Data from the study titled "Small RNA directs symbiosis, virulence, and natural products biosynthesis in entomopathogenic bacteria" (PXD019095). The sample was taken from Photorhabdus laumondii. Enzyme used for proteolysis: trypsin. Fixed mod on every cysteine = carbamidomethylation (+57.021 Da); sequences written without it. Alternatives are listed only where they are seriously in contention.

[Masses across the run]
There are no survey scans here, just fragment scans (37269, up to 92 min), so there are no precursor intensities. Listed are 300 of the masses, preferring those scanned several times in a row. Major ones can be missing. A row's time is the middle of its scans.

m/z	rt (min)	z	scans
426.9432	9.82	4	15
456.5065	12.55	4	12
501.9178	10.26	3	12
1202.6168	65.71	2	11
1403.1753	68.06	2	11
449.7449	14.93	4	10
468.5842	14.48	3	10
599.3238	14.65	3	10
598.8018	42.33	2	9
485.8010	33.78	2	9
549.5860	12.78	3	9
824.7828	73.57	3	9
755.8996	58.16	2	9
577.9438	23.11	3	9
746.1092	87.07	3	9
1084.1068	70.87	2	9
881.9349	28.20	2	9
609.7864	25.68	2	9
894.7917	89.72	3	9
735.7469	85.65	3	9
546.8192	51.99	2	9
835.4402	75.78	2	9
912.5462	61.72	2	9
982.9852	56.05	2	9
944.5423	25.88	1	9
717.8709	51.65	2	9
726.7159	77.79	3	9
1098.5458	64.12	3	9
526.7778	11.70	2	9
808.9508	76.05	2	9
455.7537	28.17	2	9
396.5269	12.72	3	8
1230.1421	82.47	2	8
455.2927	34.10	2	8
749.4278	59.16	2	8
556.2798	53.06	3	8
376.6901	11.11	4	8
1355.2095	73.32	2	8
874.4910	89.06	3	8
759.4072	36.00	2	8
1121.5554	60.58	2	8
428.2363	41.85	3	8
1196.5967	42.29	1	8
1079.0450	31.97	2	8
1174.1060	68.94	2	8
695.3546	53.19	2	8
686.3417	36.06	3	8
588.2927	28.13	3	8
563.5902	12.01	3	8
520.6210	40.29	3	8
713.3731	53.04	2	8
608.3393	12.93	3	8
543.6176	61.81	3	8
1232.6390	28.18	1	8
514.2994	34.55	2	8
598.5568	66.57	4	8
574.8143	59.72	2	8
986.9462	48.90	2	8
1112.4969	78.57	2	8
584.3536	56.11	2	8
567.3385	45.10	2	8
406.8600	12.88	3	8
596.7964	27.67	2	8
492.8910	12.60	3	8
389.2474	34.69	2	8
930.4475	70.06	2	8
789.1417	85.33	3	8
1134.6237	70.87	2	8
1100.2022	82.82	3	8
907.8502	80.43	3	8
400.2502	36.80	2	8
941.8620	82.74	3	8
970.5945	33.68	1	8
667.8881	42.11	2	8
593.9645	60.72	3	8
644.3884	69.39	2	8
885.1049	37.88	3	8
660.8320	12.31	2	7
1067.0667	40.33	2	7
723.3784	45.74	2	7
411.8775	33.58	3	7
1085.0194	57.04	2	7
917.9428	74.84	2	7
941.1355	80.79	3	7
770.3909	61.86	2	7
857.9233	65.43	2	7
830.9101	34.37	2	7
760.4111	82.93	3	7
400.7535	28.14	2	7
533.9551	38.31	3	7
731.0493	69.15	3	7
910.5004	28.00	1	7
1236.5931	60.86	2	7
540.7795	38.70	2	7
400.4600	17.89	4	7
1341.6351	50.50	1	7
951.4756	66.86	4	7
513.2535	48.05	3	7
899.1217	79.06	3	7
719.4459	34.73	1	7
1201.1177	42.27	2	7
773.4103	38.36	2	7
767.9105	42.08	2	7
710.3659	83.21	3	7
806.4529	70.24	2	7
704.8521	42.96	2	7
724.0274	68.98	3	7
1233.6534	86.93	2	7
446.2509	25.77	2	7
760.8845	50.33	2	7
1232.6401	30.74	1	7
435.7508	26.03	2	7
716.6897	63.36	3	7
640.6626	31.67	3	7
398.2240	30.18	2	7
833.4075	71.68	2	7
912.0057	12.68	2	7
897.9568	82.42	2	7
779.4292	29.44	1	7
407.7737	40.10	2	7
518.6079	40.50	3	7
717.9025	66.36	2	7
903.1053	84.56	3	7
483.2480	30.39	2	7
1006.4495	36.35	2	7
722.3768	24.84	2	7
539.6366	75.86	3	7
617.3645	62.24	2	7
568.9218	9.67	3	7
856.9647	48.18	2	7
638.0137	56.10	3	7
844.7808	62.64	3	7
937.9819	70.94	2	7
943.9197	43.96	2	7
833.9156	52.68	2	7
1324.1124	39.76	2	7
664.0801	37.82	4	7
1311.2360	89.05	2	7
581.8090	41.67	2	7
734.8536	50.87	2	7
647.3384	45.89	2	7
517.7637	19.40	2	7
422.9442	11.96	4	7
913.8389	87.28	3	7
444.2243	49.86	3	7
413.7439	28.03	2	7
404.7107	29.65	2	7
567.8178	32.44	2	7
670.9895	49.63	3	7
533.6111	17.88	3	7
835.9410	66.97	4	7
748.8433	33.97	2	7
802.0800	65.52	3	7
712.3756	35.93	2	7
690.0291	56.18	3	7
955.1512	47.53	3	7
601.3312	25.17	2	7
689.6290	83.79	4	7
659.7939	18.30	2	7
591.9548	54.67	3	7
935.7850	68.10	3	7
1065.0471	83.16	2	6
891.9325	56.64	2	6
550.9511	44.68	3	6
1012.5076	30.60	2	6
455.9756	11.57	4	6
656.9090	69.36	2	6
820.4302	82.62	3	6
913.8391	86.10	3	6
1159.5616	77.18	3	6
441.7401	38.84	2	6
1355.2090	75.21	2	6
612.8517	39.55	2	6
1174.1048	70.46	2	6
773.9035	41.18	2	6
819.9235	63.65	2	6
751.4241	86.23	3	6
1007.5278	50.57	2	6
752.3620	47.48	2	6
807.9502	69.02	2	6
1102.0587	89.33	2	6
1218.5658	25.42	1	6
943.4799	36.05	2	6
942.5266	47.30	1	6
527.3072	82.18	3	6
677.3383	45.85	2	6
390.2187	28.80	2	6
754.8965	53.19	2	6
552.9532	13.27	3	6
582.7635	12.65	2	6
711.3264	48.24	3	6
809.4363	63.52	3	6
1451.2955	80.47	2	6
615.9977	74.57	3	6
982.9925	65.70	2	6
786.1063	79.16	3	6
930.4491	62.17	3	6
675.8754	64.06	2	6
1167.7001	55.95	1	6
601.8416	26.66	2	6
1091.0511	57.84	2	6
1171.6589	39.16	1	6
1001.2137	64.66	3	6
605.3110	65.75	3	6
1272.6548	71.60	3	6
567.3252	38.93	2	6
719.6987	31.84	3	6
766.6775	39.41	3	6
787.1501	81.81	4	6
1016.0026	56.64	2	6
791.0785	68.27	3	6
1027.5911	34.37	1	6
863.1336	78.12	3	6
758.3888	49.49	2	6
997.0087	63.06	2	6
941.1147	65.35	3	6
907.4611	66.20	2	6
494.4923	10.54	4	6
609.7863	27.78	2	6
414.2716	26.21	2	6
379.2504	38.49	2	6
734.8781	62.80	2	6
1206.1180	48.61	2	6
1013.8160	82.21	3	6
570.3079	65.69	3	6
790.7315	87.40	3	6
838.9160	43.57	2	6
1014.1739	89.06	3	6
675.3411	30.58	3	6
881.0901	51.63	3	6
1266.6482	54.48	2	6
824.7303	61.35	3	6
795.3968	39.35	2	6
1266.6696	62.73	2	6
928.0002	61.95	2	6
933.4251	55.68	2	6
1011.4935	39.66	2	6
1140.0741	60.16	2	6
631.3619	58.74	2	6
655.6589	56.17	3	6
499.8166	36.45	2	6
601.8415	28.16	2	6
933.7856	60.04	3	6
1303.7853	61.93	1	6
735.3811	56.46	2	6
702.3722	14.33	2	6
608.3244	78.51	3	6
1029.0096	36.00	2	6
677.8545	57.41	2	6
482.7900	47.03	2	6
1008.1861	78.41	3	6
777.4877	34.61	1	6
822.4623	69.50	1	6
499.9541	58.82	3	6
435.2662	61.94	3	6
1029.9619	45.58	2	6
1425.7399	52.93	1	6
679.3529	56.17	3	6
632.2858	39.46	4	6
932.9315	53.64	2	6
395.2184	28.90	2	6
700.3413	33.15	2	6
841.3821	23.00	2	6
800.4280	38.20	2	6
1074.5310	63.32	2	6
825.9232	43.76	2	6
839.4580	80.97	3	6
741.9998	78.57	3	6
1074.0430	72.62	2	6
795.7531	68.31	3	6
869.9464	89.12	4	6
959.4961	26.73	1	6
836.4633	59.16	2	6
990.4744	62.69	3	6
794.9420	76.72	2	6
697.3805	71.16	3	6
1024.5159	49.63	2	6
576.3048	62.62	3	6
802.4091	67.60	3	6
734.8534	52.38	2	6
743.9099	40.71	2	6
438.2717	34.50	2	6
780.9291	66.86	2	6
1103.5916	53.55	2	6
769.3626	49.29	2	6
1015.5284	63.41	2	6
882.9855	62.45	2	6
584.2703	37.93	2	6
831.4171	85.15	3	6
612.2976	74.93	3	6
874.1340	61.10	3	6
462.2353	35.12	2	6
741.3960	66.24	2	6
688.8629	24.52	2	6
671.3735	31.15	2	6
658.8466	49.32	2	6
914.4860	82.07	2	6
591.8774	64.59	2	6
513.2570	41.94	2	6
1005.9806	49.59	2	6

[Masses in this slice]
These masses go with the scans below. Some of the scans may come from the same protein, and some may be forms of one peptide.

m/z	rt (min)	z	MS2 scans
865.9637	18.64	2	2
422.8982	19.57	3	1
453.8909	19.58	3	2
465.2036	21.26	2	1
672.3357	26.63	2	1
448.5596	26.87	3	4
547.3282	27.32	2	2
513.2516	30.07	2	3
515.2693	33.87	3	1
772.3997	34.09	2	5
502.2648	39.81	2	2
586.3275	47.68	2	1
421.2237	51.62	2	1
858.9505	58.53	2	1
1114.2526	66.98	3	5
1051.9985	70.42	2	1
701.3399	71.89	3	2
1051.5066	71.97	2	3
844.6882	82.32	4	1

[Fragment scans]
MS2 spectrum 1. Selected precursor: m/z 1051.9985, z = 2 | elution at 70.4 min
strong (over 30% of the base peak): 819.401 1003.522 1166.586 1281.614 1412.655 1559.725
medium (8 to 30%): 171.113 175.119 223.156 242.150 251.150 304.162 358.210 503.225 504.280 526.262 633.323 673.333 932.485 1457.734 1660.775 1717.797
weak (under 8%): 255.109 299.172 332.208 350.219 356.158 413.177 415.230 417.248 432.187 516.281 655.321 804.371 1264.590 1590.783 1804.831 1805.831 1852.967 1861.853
Ion assignments:
  175.119 y1+
  304.162 y2+
  417.248 y3+
  504.280 y4+
  633.323 y5+
  819.401 y6+
  932.485 y7+
  1003.522 y8+
  1166.586 y9+
  1281.614 y10+
  1412.655 y11+
  1559.725 y12+
  1660.775 y13+
  1717.797 y14+
  1804.831 y15+
  1861.853 y16+
  171.113 b2+
  242.150 b3+
  299.172 b4+
  1264.590 y10-NH3+
  526.262 b7-H2O+
  673.333 b8-H2O+
  804.371 b9-H2O+
  1805.831 y15+ isotope
Best candidate: GIAGSGTFMN(deam)YAIWESLER (confidence 99%)

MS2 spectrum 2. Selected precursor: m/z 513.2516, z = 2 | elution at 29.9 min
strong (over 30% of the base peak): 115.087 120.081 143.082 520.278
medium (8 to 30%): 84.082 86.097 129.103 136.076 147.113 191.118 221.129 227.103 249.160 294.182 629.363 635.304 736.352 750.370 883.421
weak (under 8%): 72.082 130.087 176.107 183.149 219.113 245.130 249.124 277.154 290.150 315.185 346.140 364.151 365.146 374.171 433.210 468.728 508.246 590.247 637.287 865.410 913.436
Ion assignments:
  147.113 y1+
  294.182 y2+
  520.278 y4+
  635.304 y5+
  736.352 y6+
  883.421 y7+
  143.082 b2+
  290.150 b3+
  129.103 y1-H2O+
  130.087 y1-NH3+
  277.154 y2-NH3+
  865.410 y7-H2O+
  433.210 y7-H2O++
  468.728 y8-H2O++
  115.087 a2+
  191.118 int. AF-CO
  219.113 int. AF
  221.129 int. FT-CO
  227.103 int. PE
  249.124 int. FT
  346.140 int. FTD-H2O
  364.151 int. FTD
  374.171 int. PEF
  84.082 immonium K-NH3
  120.081 immonium F
Best candidate: AAFTDPEFK (confidence 99%)

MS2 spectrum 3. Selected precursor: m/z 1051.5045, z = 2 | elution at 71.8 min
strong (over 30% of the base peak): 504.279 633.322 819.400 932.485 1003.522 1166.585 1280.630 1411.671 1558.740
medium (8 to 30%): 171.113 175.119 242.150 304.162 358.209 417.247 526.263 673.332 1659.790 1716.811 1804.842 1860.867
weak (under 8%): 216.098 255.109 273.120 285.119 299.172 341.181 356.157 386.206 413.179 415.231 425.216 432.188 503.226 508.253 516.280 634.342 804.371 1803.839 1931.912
Compared with scan 1, this peptide measures about 0.99 Da lighter. The peaks in common include scan 1's y2+, y3+, y4+, y5+, y6+, y7+, y8+ and y9+. Moved by the same mass: that scan's y10+ to 1280.630, y11+ to 1411.671, y12+ to 1558.740, y13+ to 1659.790, y14+ to 1716.811.
Ion assignments:
  175.119 y1+
  304.162 y2+
  417.247 y3+
  504.279 y4+
  633.322 y5+
  819.400 y6+
  932.485 y7+
  1003.522 y8+
  1166.585 y9+
  1280.630 y10+
  1411.671 y11+
  1558.740 y12+
  1659.790 y13+
  1716.811 y14+
  1803.839 y15+
  1860.867 y16+
  1931.912 y17+
  171.113 b2+
  242.150 b3+
  299.172 b4+
  386.206 b5+
  425.216 b6-H2O+
  526.263 b7-H2O+
  673.332 b8-H2O+
  804.371 b9-H2O+
  358.209 a5+
  216.098 int. AGS
  273.120 int. AGSG
  1804.842 y15+ isotope
Best candidate: GIAGSGTFMNYAIWESLER (confidence 99%)

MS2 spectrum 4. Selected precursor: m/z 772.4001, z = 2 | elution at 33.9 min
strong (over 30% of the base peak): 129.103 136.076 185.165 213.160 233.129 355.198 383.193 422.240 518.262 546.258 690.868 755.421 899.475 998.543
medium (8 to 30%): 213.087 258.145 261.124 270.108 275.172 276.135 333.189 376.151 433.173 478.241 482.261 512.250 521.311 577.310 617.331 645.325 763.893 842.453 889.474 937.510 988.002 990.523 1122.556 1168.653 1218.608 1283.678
Ion assignments:
  275.172 y2+
  422.240 y3+
  521.311 y4+
  755.421 y6+
  842.453 y7+
  899.475 y8+
  998.543 y9+
  1168.653 y11+
  1283.678 y12+
  690.868 y13++
  261.124 b2+
  376.151 b3+
  433.173 b4+
  546.258 b5+
  645.325 b6+
  512.250 b10++
  1122.556 b11+
  129.103 y1-H2O+
  258.145 y2-NH3+
  233.129 a2+
  518.262 a5+
  617.331 a6+
  763.893 prec-NH3++
  185.165 int. IV-CO
  213.087 int. PD
  213.160 int. IV
  270.108 int. PDG
  276.135 int. FQ
  383.193 int. PDGI
  482.261 int. PDGIV
  136.076 immonium Y
Best candidate: YPDGIVGSPHVFQK (confidence 99%)

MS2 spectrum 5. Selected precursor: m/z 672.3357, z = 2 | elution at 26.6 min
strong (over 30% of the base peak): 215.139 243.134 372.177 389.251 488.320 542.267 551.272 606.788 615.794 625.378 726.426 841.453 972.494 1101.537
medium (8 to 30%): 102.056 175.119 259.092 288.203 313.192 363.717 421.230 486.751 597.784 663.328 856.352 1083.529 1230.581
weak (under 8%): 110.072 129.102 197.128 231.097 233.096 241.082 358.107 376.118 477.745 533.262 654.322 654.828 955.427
Ion assignments:
  175.119 y1+
  288.203 y2+
  389.251 y3+
  488.320 y4+
  625.378 y5+
  313.192 y5++
  726.426 y6+
  363.717 y6++
  841.453 y7+
  421.230 y7++
  972.494 y8+
  486.751 y8++
  1101.537 y9+
  551.272 y9++
  1230.581 y10+
  615.794 y10++
  243.134 b2+
  372.177 b3+
  856.352 b7+
  955.427 b8+
  477.745 y8-H2O++
  1083.529 y9-H2O+
  542.267 y9-H2O++
  606.788 y10-H2O++
  215.139 a2+
  663.328 prec-H2O++
  231.097 int. EE-CO
  241.082 int. EE-H2O
  259.092 int. EE
  358.107 int. EMD-H2O
  376.118 int. EMD
  102.056 immonium E
  110.072 immonium H
Best candidate: LEEMDTHVTLR (confidence 99%)

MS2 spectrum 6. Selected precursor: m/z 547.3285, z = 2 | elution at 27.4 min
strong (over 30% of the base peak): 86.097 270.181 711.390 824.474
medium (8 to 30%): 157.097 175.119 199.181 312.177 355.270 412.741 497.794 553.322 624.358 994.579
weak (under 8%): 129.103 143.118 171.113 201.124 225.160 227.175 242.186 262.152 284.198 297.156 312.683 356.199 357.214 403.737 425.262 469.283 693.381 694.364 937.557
Ion assignments:
  175.119 y1+
  312.177 y2+
  425.262 y3+
  553.322 y4+
  624.358 y5+
  312.683 y5++
  711.390 y6+
  356.199 y6++
  824.474 y7+
  412.741 y7++
  937.557 y8+
  469.283 y8++
  994.579 y9+
  497.794 y9++
  157.097 b2+
  270.181 b3+
  693.381 y6-H2O+
  694.364 y6-NH3+
  403.737 y7-H2O++
  129.103 a2+
  242.186 a3+
  143.118 int. GL-CO
  171.113 int. GL
  199.181 int. LI-CO
  201.124 int. IS
  227.175 int. LI
  284.198 int. GLI
  86.097 immonium L/I
Best candidate: VGLISAQLHR (confidence 99%)

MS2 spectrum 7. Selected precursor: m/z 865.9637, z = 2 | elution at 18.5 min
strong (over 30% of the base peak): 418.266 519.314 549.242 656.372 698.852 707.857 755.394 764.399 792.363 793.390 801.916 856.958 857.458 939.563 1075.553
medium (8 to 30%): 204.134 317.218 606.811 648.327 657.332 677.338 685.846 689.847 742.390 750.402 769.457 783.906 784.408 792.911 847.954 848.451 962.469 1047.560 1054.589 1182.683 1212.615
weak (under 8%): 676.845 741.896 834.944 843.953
Ion assignments: none made
Best candidate: unassigned

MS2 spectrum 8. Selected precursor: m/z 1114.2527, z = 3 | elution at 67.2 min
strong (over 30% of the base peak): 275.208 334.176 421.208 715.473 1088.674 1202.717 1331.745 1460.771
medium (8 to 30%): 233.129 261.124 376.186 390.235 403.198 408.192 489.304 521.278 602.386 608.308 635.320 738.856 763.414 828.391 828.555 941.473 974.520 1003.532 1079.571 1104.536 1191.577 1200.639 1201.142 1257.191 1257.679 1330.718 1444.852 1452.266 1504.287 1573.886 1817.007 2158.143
Ion assignments: none made
Best candidate: not identified

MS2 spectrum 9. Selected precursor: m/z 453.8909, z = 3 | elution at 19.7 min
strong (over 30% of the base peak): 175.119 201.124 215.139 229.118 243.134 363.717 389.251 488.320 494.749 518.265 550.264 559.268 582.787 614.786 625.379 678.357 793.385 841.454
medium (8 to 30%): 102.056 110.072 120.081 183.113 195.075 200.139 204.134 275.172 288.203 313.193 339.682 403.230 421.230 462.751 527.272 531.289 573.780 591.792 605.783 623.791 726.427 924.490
Against scan 5, this peptide measures about 15.99 Da heavier. Shared peaks include that scan's y3+, y4+, y5+, y5++, y6+, y6++, y7+ and y7++. Moved by the same mass, divided by the ion's charge: scan 5's y8++ to 494.749, y9++ to 559.268, y10++ to 623.791.
Ion assignments:
  175.119 y1+
  288.203 y2+
  389.251 y3+
  488.320 y4+
  625.379 y5+
  313.193 y5++
  726.427 y6+
  363.717 y6++
  841.454 y7+
  421.230 y7++
  494.749 y8++
  559.268 y9++
  623.791 y10++
  243.134 b2+
  924.490 y8-CH4SO+
  462.751 y8-CH4SO++
  527.272 y9-CH4SO++
  550.264 y9-H2O++
  591.792 y10-CH4SO++
  614.786 y10-H2O++
  215.139 a2+
  183.113 int. VT-H2O
  201.124 int. VT
  102.056 immonium E
  110.072 immonium H
Best candidate: LEEM(ox)DTHVTLR (confidence 99%)

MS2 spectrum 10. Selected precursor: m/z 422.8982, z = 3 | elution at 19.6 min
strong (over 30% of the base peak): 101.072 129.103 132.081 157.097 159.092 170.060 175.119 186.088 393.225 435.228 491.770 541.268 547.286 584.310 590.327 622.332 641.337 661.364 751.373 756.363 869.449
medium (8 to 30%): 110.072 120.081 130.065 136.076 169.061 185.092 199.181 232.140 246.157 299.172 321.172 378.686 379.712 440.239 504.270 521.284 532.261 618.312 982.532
Ion assignments:
  175.119 y1+
  641.337 y5+
  321.172 y5++
  756.363 y6+
  378.686 y6++
  869.449 y7+
  435.228 y7++
  982.532 y8+
  491.770 y8++
  584.310 y10++
  157.097 b2+
  547.286 y9-NH3++
  129.103 a2+
  299.172 int. GQI
  101.072 immonium Q
  110.072 immonium H
Best candidate: VGQIIDHTVER (confidence 99%)

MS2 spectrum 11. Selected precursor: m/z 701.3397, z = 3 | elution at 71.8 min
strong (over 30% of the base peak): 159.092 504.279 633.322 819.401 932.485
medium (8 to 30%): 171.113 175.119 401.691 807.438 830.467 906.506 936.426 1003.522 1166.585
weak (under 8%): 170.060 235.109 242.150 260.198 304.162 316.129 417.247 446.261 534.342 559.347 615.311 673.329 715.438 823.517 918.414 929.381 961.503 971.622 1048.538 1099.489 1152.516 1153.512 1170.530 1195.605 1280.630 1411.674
Same neutral mass as scan 3, at another charge and at about the same time. The peaks in common include that scan's y4+, y5+, y6+, y7+, y8+, y9+, y10+ and y11+.
Ion assignments:
  175.119 y1+
  304.162 y2+
  417.247 y3+
  504.279 y4+
  633.322 y5+
  819.401 y6+
  932.485 y7+
  1003.522 y8+
  1166.585 y9+
  1280.630 y10+
  1411.674 y11+
  171.113 b2+
  242.150 b3+
  936.426 b10+
  1099.489 b11+
  1170.530 b12+
  615.311 y5-H2O+
  401.691 y6-NH3++
  673.329 b8-H2O+
  918.414 b10-H2O+
  1152.516 b12-H2O+
  235.109 int. YA
  316.129 int. WE
  159.092 immonium W
  1153.512 b12-H2O+ isotope
Best candidate: GIAGSGTFMNYAIWESLER (confidence 99%)
Probable second peptide in the scan: HIVIATDGVFSMDGVIADLK [z=3] - y2+ 260.198, y4+ 446.261, b5+ 534.342, y5+ 559.347, y7+ 715.438, b8+ 807.438, y8+ 830.467, b9+ 906.506, y9+ 961.503, y10+ 1048.538, y11+ 1195.605

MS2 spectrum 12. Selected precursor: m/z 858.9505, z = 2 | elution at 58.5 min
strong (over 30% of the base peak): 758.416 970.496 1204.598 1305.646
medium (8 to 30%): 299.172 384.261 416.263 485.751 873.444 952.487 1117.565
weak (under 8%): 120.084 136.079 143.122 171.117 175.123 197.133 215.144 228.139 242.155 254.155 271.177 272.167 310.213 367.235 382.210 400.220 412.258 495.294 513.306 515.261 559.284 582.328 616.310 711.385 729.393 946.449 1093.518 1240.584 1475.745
Ion assignments: none made
Best candidate: not identified
Part of the spectrum fits: AGIGLTSFPNNLDQLR [z=2] - b4+ 299.172, b5+ 412.258, y3+ 416.263, b6+ 513.306, y6+ 758.416

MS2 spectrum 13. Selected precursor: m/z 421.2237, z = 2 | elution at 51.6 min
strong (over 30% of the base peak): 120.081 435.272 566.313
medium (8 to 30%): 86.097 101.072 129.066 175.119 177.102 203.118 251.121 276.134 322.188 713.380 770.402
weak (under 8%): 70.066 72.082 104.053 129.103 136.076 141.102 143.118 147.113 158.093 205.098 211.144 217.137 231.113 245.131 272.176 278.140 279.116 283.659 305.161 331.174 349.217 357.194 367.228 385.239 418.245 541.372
Ion assignments:
  175.119 y1+
  322.188 y2+
  435.272 y3+
  566.313 y4+
  283.659 y4++
  713.380 y5+
  357.194 y5++
  770.402 y6+
  129.066 b2+
  276.134 b3+
  158.093 y1-NH3+
  305.161 y2-NH3+
  418.245 y3-NH3+
  101.072 a2+
  177.102 int. GF-CO
  205.098 int. GF
  217.137 int. ML-CO
  245.131 int. ML
  251.121 int. FM-CO
  279.116 int. FM
  86.097 immonium L/I
  104.053 immonium M
  120.081 immonium F
Best candidate: AGFMLFR (confidence 99%)

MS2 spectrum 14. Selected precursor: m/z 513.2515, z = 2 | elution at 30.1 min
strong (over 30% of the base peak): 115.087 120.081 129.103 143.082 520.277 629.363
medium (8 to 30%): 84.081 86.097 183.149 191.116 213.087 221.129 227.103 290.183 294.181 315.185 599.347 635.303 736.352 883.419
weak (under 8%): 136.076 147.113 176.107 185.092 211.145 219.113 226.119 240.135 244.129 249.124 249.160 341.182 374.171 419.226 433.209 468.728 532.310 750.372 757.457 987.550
Same precursor as scan 2 and at about the same time. Recurring here: that scan's b2+, y1+, y2+, y4+, y5+, y6+ and y7+.
Ion assignments:
  147.113 y1+
  294.181 y2+
  520.277 y4+
  635.303 y5+
  736.352 y6+
  883.419 y7+
  143.082 b2+
  129.103 y1-H2O+
  433.209 y7-H2O++
  468.728 y8-H2O++
  115.087 a2+
  185.092 int. DP-CO
  191.116 int. AF-CO
  213.087 int. DP
  219.113 int. AF
  221.129 int. FT-CO
  227.103 int. PE
  249.124 int. FT
  374.171 int. PEF
  84.081 immonium K-NH3
  120.081 immonium F
Best candidate: AAFTDPEFK (confidence 99%)

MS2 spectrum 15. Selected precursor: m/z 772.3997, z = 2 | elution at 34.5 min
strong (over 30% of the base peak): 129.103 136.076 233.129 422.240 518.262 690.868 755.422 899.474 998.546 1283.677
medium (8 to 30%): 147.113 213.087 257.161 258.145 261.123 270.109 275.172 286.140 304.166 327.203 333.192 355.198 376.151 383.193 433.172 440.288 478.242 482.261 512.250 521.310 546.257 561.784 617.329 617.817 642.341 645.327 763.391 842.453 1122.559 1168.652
Same precursor as scan 4. Shared peaks include that scan's y4+, y6+, y7+, y8+, y9+, y11+, y12+ and y13++.
Ion assignments:
  147.113 y1+
  275.172 y2+
  422.240 y3+
  521.310 y4+
  755.422 y6+
  842.453 y7+
  899.474 y8+
  998.546 y9+
  1168.652 y11+
  1283.677 y12+
  642.341 y12++
  690.868 y13++
  261.123 b2+
  376.151 b3+
  433.172 b4+
  546.257 b5+
  645.327 b6+
  512.250 b10++
  1122.559 b11+
  561.784 b11++
  129.103 y1-H2O+
  257.161 y2-H2O+
  258.145 y2-NH3+
  233.129 a2+
  518.262 a5+
  617.329 a6+
  763.391 prec-H2O++
  213.087 int. PD
  270.109 int. PDG
  286.140 int. DGI
  327.203 int. GIVG
  383.193 int. PDGI
  482.261 int. PDGIV
  136.076 immonium Y
Best candidate: YPDGIVGSPHVFQK (confidence 99%)

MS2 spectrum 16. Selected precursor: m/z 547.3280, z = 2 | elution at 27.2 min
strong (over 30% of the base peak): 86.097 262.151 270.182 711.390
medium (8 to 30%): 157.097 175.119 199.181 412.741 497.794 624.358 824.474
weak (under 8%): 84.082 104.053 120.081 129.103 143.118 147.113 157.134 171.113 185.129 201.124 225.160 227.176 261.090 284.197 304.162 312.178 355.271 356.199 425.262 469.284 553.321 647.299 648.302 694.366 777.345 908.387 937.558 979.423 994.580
The same precursor as scan 6 and at about the same time. The peaks in common include that scan's y6+, y6++, y7+, y7++, y8+, y8++, y9+ and y9++.
Ion assignments:
  175.119 y1+
  312.178 y2+
  425.262 y3+
  553.321 y4+
  624.358 y5+
  711.390 y6+
  356.199 y6++
  824.474 y7+
  412.741 y7++
  937.558 y8+
  469.284 y8++
  994.580 y9+
  497.794 y9++
  157.097 b2+
  270.182 b3+
  694.366 y6-NH3+
  129.103 a2+
  143.118 int. GL-CO
  171.113 int. GL
  199.181 int. LI-CO
  201.124 int. IS
  227.176 int. LI
  284.197 int. GLI
  86.097 immonium L/I
Best candidate: VGLISAQLHR (confidence 99%)

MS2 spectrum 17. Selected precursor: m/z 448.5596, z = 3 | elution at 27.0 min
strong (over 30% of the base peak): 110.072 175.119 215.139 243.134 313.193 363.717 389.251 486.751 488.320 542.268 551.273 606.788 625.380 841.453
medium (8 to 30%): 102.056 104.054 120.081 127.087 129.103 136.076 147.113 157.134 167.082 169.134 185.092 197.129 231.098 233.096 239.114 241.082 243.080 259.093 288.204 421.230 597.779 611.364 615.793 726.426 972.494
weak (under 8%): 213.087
Same neutral mass as scan 5, in a different charge state and at about the same time. Shared peaks include scan 5's y6+, y6++, y7+, y7++, y8+, y8++, y9++ and y10++.
Ion assignments:
  175.119 y1+
  288.204 y2+
  389.251 y3+
  488.320 y4+
  625.380 y5+
  313.193 y5++
  726.426 y6+
  363.717 y6++
  841.453 y7+
  421.230 y7++
  972.494 y8+
  486.751 y8++
  551.273 y9++
  615.793 y10++
  243.134 b2+
  542.268 y9-H2O++
  606.788 y10-H2O++
  215.139 a2+
  231.098 int. EE-CO
  239.114 int. TH
  241.082 int. EE-H2O
  259.093 int. EE
  102.056 immonium E
  104.054 immonium M
  110.072 immonium H
Best candidate: LEEMDTHVTLR (confidence 99%)

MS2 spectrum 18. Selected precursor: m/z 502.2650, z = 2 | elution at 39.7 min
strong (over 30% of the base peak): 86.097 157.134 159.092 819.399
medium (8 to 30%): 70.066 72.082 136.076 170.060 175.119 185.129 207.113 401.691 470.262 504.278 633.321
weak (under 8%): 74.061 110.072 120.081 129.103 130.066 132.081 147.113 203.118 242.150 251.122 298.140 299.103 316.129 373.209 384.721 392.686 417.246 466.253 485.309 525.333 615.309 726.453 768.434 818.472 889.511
Relative to scan 3, the neutral mass is about 1098.48 Da lighter. Recurring here: scan 3's y1+, y3+, y4+, y5+ and y6+.
Ion assignments:
  175.119 y1+
  417.246 y3+
  504.278 y4+
  633.321 y5+
  819.399 y6+
  185.129 b2+
  615.309 y5-H2O+
  401.691 y6-NH3++
  157.134 a2+
  316.129 int. WE
  86.097 immonium L/I
  159.092 immonium W
Best candidate: AIWESLER (confidence 99%)

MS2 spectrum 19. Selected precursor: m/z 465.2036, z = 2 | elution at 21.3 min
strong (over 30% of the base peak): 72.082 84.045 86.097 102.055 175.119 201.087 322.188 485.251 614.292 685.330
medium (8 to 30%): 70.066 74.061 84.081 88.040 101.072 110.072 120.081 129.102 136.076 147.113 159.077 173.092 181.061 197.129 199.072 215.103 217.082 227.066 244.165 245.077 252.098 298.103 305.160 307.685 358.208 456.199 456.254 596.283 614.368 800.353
Ion assignments:
  175.119 y1+
  322.188 y2+
  485.251 y3+
  614.292 y4+
  685.330 y5+
  800.353 y6+
  245.077 b2+
  305.160 y2-NH3+
  596.283 y4-H2O+
  227.066 b2-H2O+
  298.103 b3-H2O+
  102.055 a1+
  217.082 a2+
  456.199 prec-H2O++
  173.092 int. AE-CO
  201.087 int. AE
  84.045 immonium E-H2O
  88.040 immonium D
  120.081 immonium F
  136.076 immonium Y
Best candidate: EDAEYFR (confidence 99%)

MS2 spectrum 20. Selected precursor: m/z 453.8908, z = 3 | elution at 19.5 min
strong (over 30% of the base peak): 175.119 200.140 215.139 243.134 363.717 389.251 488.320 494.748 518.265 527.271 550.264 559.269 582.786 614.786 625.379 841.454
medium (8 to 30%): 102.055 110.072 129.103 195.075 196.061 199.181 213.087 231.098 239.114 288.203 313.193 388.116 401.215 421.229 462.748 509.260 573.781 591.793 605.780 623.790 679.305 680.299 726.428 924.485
Same precursor as scan 9 and at about the same time. Recurring here: that scan's y5++, y6+, y6++, y7+, y7++, y8++, y9++ and y10++.
Ion assignments:
  175.119 y1+
  288.203 y2+
  389.251 y3+
  488.320 y4+
  625.379 y5+
  313.193 y5++
  726.428 y6+
  363.717 y6++
  841.454 y7+
  421.229 y7++
  494.748 y8++
  559.269 y9++
  623.790 y10++
  243.134 b2+
  924.485 y8-CH4SO+
  462.748 y8-CH4SO++
  527.271 y9-CH4SO++
  550.264 y9-H2O++
  591.793 y10-CH4SO++
  614.786 y10-H2O++
  215.139 a2+
  239.114 int. TH
  102.055 immonium E
  110.072 immonium H
Best candidate: LEEM(ox)DTHVTLR (confidence 99%)

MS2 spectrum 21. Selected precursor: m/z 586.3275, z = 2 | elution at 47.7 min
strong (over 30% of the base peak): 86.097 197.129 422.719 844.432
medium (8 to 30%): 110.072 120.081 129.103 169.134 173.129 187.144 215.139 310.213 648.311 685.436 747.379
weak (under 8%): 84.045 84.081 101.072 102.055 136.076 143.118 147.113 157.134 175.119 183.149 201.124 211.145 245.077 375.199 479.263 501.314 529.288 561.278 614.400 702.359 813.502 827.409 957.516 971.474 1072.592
Ion assignments:
  147.113 y1+
  375.199 y3+
  561.278 y4+
  648.311 y5+
  747.379 y6+
  844.432 y7+
  422.719 y7++
  957.516 y8+
  479.263 y8++
  215.139 b2+
  129.103 y1-H2O+
  827.409 y7-NH3+
  197.129 b2-H2O+
  310.213 b3-H2O+
  187.144 a2+
  183.149 int. LP-CO
  211.145 int. LP
  84.081 immonium K-NH3
  86.097 immonium L/I
Best candidate: LTLPVSWNNK (confidence 99%)

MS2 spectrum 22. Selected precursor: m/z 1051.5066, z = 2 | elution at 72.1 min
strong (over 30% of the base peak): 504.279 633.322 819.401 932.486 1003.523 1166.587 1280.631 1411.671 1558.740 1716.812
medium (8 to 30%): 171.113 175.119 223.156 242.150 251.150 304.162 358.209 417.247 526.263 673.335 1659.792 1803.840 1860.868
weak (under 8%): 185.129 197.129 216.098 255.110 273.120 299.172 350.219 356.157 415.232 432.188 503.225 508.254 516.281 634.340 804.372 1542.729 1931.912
Same neutral mass as scan 11, at another charge and at about the same time. The peaks in common include that scan's y4+, y5+, y6+, y7+, y8+, y9+, y10+ and y11+.
Ion assignments:
  175.119 y1+
  304.162 y2+
  417.247 y3+
  504.279 y4+
  633.322 y5+
  819.401 y6+
  932.486 y7+
  1003.523 y8+
  1166.587 y9+
  1280.631 y10+
  1411.671 y11+
  1558.740 y12+
  1659.792 y13+
  1716.812 y14+
  1803.840 y15+
  1860.868 y16+
  1931.912 y17+
  171.113 b2+
  242.150 b3+
  299.172 b4+
  526.263 b7-H2O+
  673.335 b8-H2O+
  804.372 b9-H2O+
  185.129 int. IA
  216.098 int. AGS
  273.120 int. AGSG
Best candidate: GIAGSGTFMNYAIWESLER (confidence 99%)

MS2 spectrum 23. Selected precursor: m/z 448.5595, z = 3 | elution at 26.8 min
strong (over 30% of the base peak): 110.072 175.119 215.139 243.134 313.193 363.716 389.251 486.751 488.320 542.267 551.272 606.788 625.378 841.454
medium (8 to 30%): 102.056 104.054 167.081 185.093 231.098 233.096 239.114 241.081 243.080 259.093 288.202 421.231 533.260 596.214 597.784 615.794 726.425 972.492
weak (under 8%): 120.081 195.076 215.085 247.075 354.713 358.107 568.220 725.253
Same neutral mass as scan 5, at another charge and at about the same time. Recurring here: scan 5's y6+, y6++, y7+, y7++, y8+, y8++, y9++ and y10++.
Ion assignments:
  175.119 y1+
  288.202 y2+
  389.251 y3+
  488.320 y4+
  625.378 y5+
  313.193 y5++
  726.425 y6+
  363.716 y6++
  841.454 y7+
  421.231 y7++
  972.492 y8+
  486.751 y8++
  551.272 y9++
  615.794 y10++
  243.134 b2+
  354.713 y6-H2O++
  542.267 y9-H2O++
  606.788 y10-H2O++
  215.139 a2+
  231.098 int. EE-CO
  239.114 int. TH
  241.081 int. EE-H2O
  247.075 int. MD
  259.093 int. EE
  102.056 immonium E
  104.054 immonium M
  110.072 immonium H
Best candidate: LEEMDTHVTLR (confidence 99%)

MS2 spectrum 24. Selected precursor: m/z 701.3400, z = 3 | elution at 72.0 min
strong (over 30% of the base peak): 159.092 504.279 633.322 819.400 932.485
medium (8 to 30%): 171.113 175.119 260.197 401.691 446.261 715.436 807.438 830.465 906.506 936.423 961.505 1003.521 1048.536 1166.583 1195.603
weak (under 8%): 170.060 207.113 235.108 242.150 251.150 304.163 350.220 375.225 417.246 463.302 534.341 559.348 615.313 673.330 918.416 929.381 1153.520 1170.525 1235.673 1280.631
The same neutral mass as scan 22, at another charge and at about the same time. Recurring here: that scan's y3+, y4+, y5+, y6+, y7+, y8+, y9+ and y10+.
Ion assignments:
  175.119 y1+
  304.163 y2+
  417.246 y3+
  504.279 y4+
  633.322 y5+
  819.400 y6+
  932.485 y7+
  1003.521 y8+
  1166.583 y9+
  1280.631 y10+
  171.113 b2+
  242.150 b3+
  936.423 b10+
  1170.525 b12+
  615.313 y5-H2O+
  401.691 y6-NH3++
  673.330 b8-H2O+
  918.416 b10-H2O+
  207.113 int. YA-CO
  235.108 int. YA
  159.092 immonium W
Best candidate: GIAGSGTFMNYAIWESLER (confidence 99%)
Probable second peptide in the scan: HIVIATDGVFSMDGVIADLK [z=3] - b2+ 251.150, y2+ 260.197, b3+ 350.220, y3+ 375.225, y4+ 446.261, b4+ 463.302, b5+ 534.341, y5+ 559.348, y7+ 715.436, b8+ 807.438, y8+ 830.465, b9+ 906.506, y9+ 961.505, y10+ 1048.536, y11+ 1195.603

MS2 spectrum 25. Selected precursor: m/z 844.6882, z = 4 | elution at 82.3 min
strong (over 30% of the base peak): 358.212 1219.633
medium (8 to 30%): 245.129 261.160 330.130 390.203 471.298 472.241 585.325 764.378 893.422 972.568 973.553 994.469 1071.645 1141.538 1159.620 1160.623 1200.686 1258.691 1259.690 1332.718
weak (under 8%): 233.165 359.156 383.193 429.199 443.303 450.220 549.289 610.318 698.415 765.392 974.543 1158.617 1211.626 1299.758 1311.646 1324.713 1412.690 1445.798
Ion assignments:
  450.220 y4+
  549.289 y5+
  764.378 y7+
  893.422 y8+
  994.469 y9+
  1141.538 y10+
  1311.646 y12+
  1412.690 y13+
  359.156 b4+
  472.241 b5+
  585.325 b6+
  698.415 b7+
  1211.626 b12+
  1324.713 b13+
  765.392 y7+ isotope
Best candidate: TAADIILGLDNNLIQAAQQTGLFTESQVDTSK (confidence 90%)
Probable second peptide in the scan: LFEVEVEGVNTLLVK [z=2] - b2+ 261.160, b3+ 390.203, y9+ 972.568, y10+ 1071.645, y11+ 1200.686, y12+ 1299.758

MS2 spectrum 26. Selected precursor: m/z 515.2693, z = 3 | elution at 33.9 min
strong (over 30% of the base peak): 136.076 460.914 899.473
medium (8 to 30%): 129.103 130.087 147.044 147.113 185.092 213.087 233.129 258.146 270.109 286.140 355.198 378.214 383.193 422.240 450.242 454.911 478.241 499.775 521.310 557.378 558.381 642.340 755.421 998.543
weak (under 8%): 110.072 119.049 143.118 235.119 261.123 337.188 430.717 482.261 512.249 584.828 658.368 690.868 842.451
The same neutral mass as scan 4, in a different charge state and at about the same time. Recurring here: that scan's b10++, y3+, y4+, y6+, y7+, y8+, y9+ and y13++.
Ion assignments:
  147.113 y1+
  422.240 y3+
  521.310 y4+
  658.368 y5+
  755.421 y6+
  378.214 y6++
  842.451 y7+
  899.473 y8+
  450.242 y8++
  998.543 y9+
  499.775 y9++
  584.828 y11++
  642.340 y12++
  690.868 y13++
  460.914 y13+++
  261.123 b2+
  512.249 b10++
  129.103 y1-H2O+
  130.087 y1-NH3+
  258.146 y2-NH3+
  233.129 a2+
  185.092 int. SP
  213.087 int. PD
  235.119 int. PH
  270.109 int. PDG
  286.140 int. DGI
  383.193 int. PDGI
  482.261 int. PDGIV
  110.072 immonium H
  136.076 immonium Y
Best candidate: YPDGIVGSPHVFQK (confidence 99%)

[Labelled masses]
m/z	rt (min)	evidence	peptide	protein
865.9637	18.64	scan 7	unassigned	-
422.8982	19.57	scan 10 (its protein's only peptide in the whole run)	VGQIIDHTVER	ispD (rests on one peptide)
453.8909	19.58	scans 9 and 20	LEEM(ox)DTHVTLR	Antibiotic biosynthesis monooxygenase (A0A6L9JFV5)
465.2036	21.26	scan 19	EDAEYFR	Antibiotic biosynthesis monooxygenase (A0A6L9JFV5)
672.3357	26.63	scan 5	LEEMDTHVTLR	Antibiotic biosynthesis monooxygenase (A0A6L9JFV5)
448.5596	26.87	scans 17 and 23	LEEMDTHVTLR	Antibiotic biosynthesis monooxygenase (A0A6L9JFV5)
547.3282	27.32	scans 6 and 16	VGLISAQLHR	Antibiotic biosynthesis monooxygenase (A0A6L9JFV5)
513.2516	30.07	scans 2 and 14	AAFTDPEFK	Antibiotic biosynthesis monooxygenase (A0A6L9JFV5)
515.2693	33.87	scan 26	YPDGIVGSPHVFQK	Antibiotic biosynthesis monooxygenase (A0A6L9JFV5)
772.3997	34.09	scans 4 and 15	YPDGIVGSPHVFQK	Antibiotic biosynthesis monooxygenase (A0A6L9JFV5)
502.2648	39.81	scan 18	AIWESLER	Antibiotic biosynthesis monooxygenase (A0A6L9JFV5)
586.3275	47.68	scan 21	LTLPVSWNNK	Thiamine-binding periplasmic protein (A0A6L9JP00)
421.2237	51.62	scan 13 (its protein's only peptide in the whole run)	AGFMLFR	mlaE (rests on one peptide)
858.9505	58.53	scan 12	unassigned	-
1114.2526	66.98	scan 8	unassigned	-
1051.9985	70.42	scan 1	GIAGSGTFMN(deam)YAIWESLER	Antibiotic biosynthesis monooxygenase (A0A6L9JFV5)
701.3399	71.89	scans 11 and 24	GIAGSGTFMNYAIWESLER	Antibiotic biosynthesis monooxygenase (A0A6L9JFV5)
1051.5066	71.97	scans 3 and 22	GIAGSGTFMNYAIWESLER	Antibiotic biosynthesis monooxygenase (A0A6L9JFV5)
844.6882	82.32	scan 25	TAADIILGLDNNLIQAAQQTGLFTESQVDTSK	Thiamine-binding periplasmic protein (A0A6L9JP00)

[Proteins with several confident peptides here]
- Scans 1, 2, 3, 4, 5, 6, 9, 11, 14, 15, 16, 17, 18, 19, 20, 22, 23, 24 and 26: 7 peptides of Antibiotic biosynthesis monooxygenase (GPY51_03270, A0A6L9JFV5). These scans cover residues 4-14, 47-53, 56-84, 87-95 and 101-114 of its 123 residues.
- Scans 21 and 25: 2 peptides of Thiamine-binding periplasmic protein (GPY51_11450, A0A6L9JP00). These scans cover residues 84-125 of its 337 residues.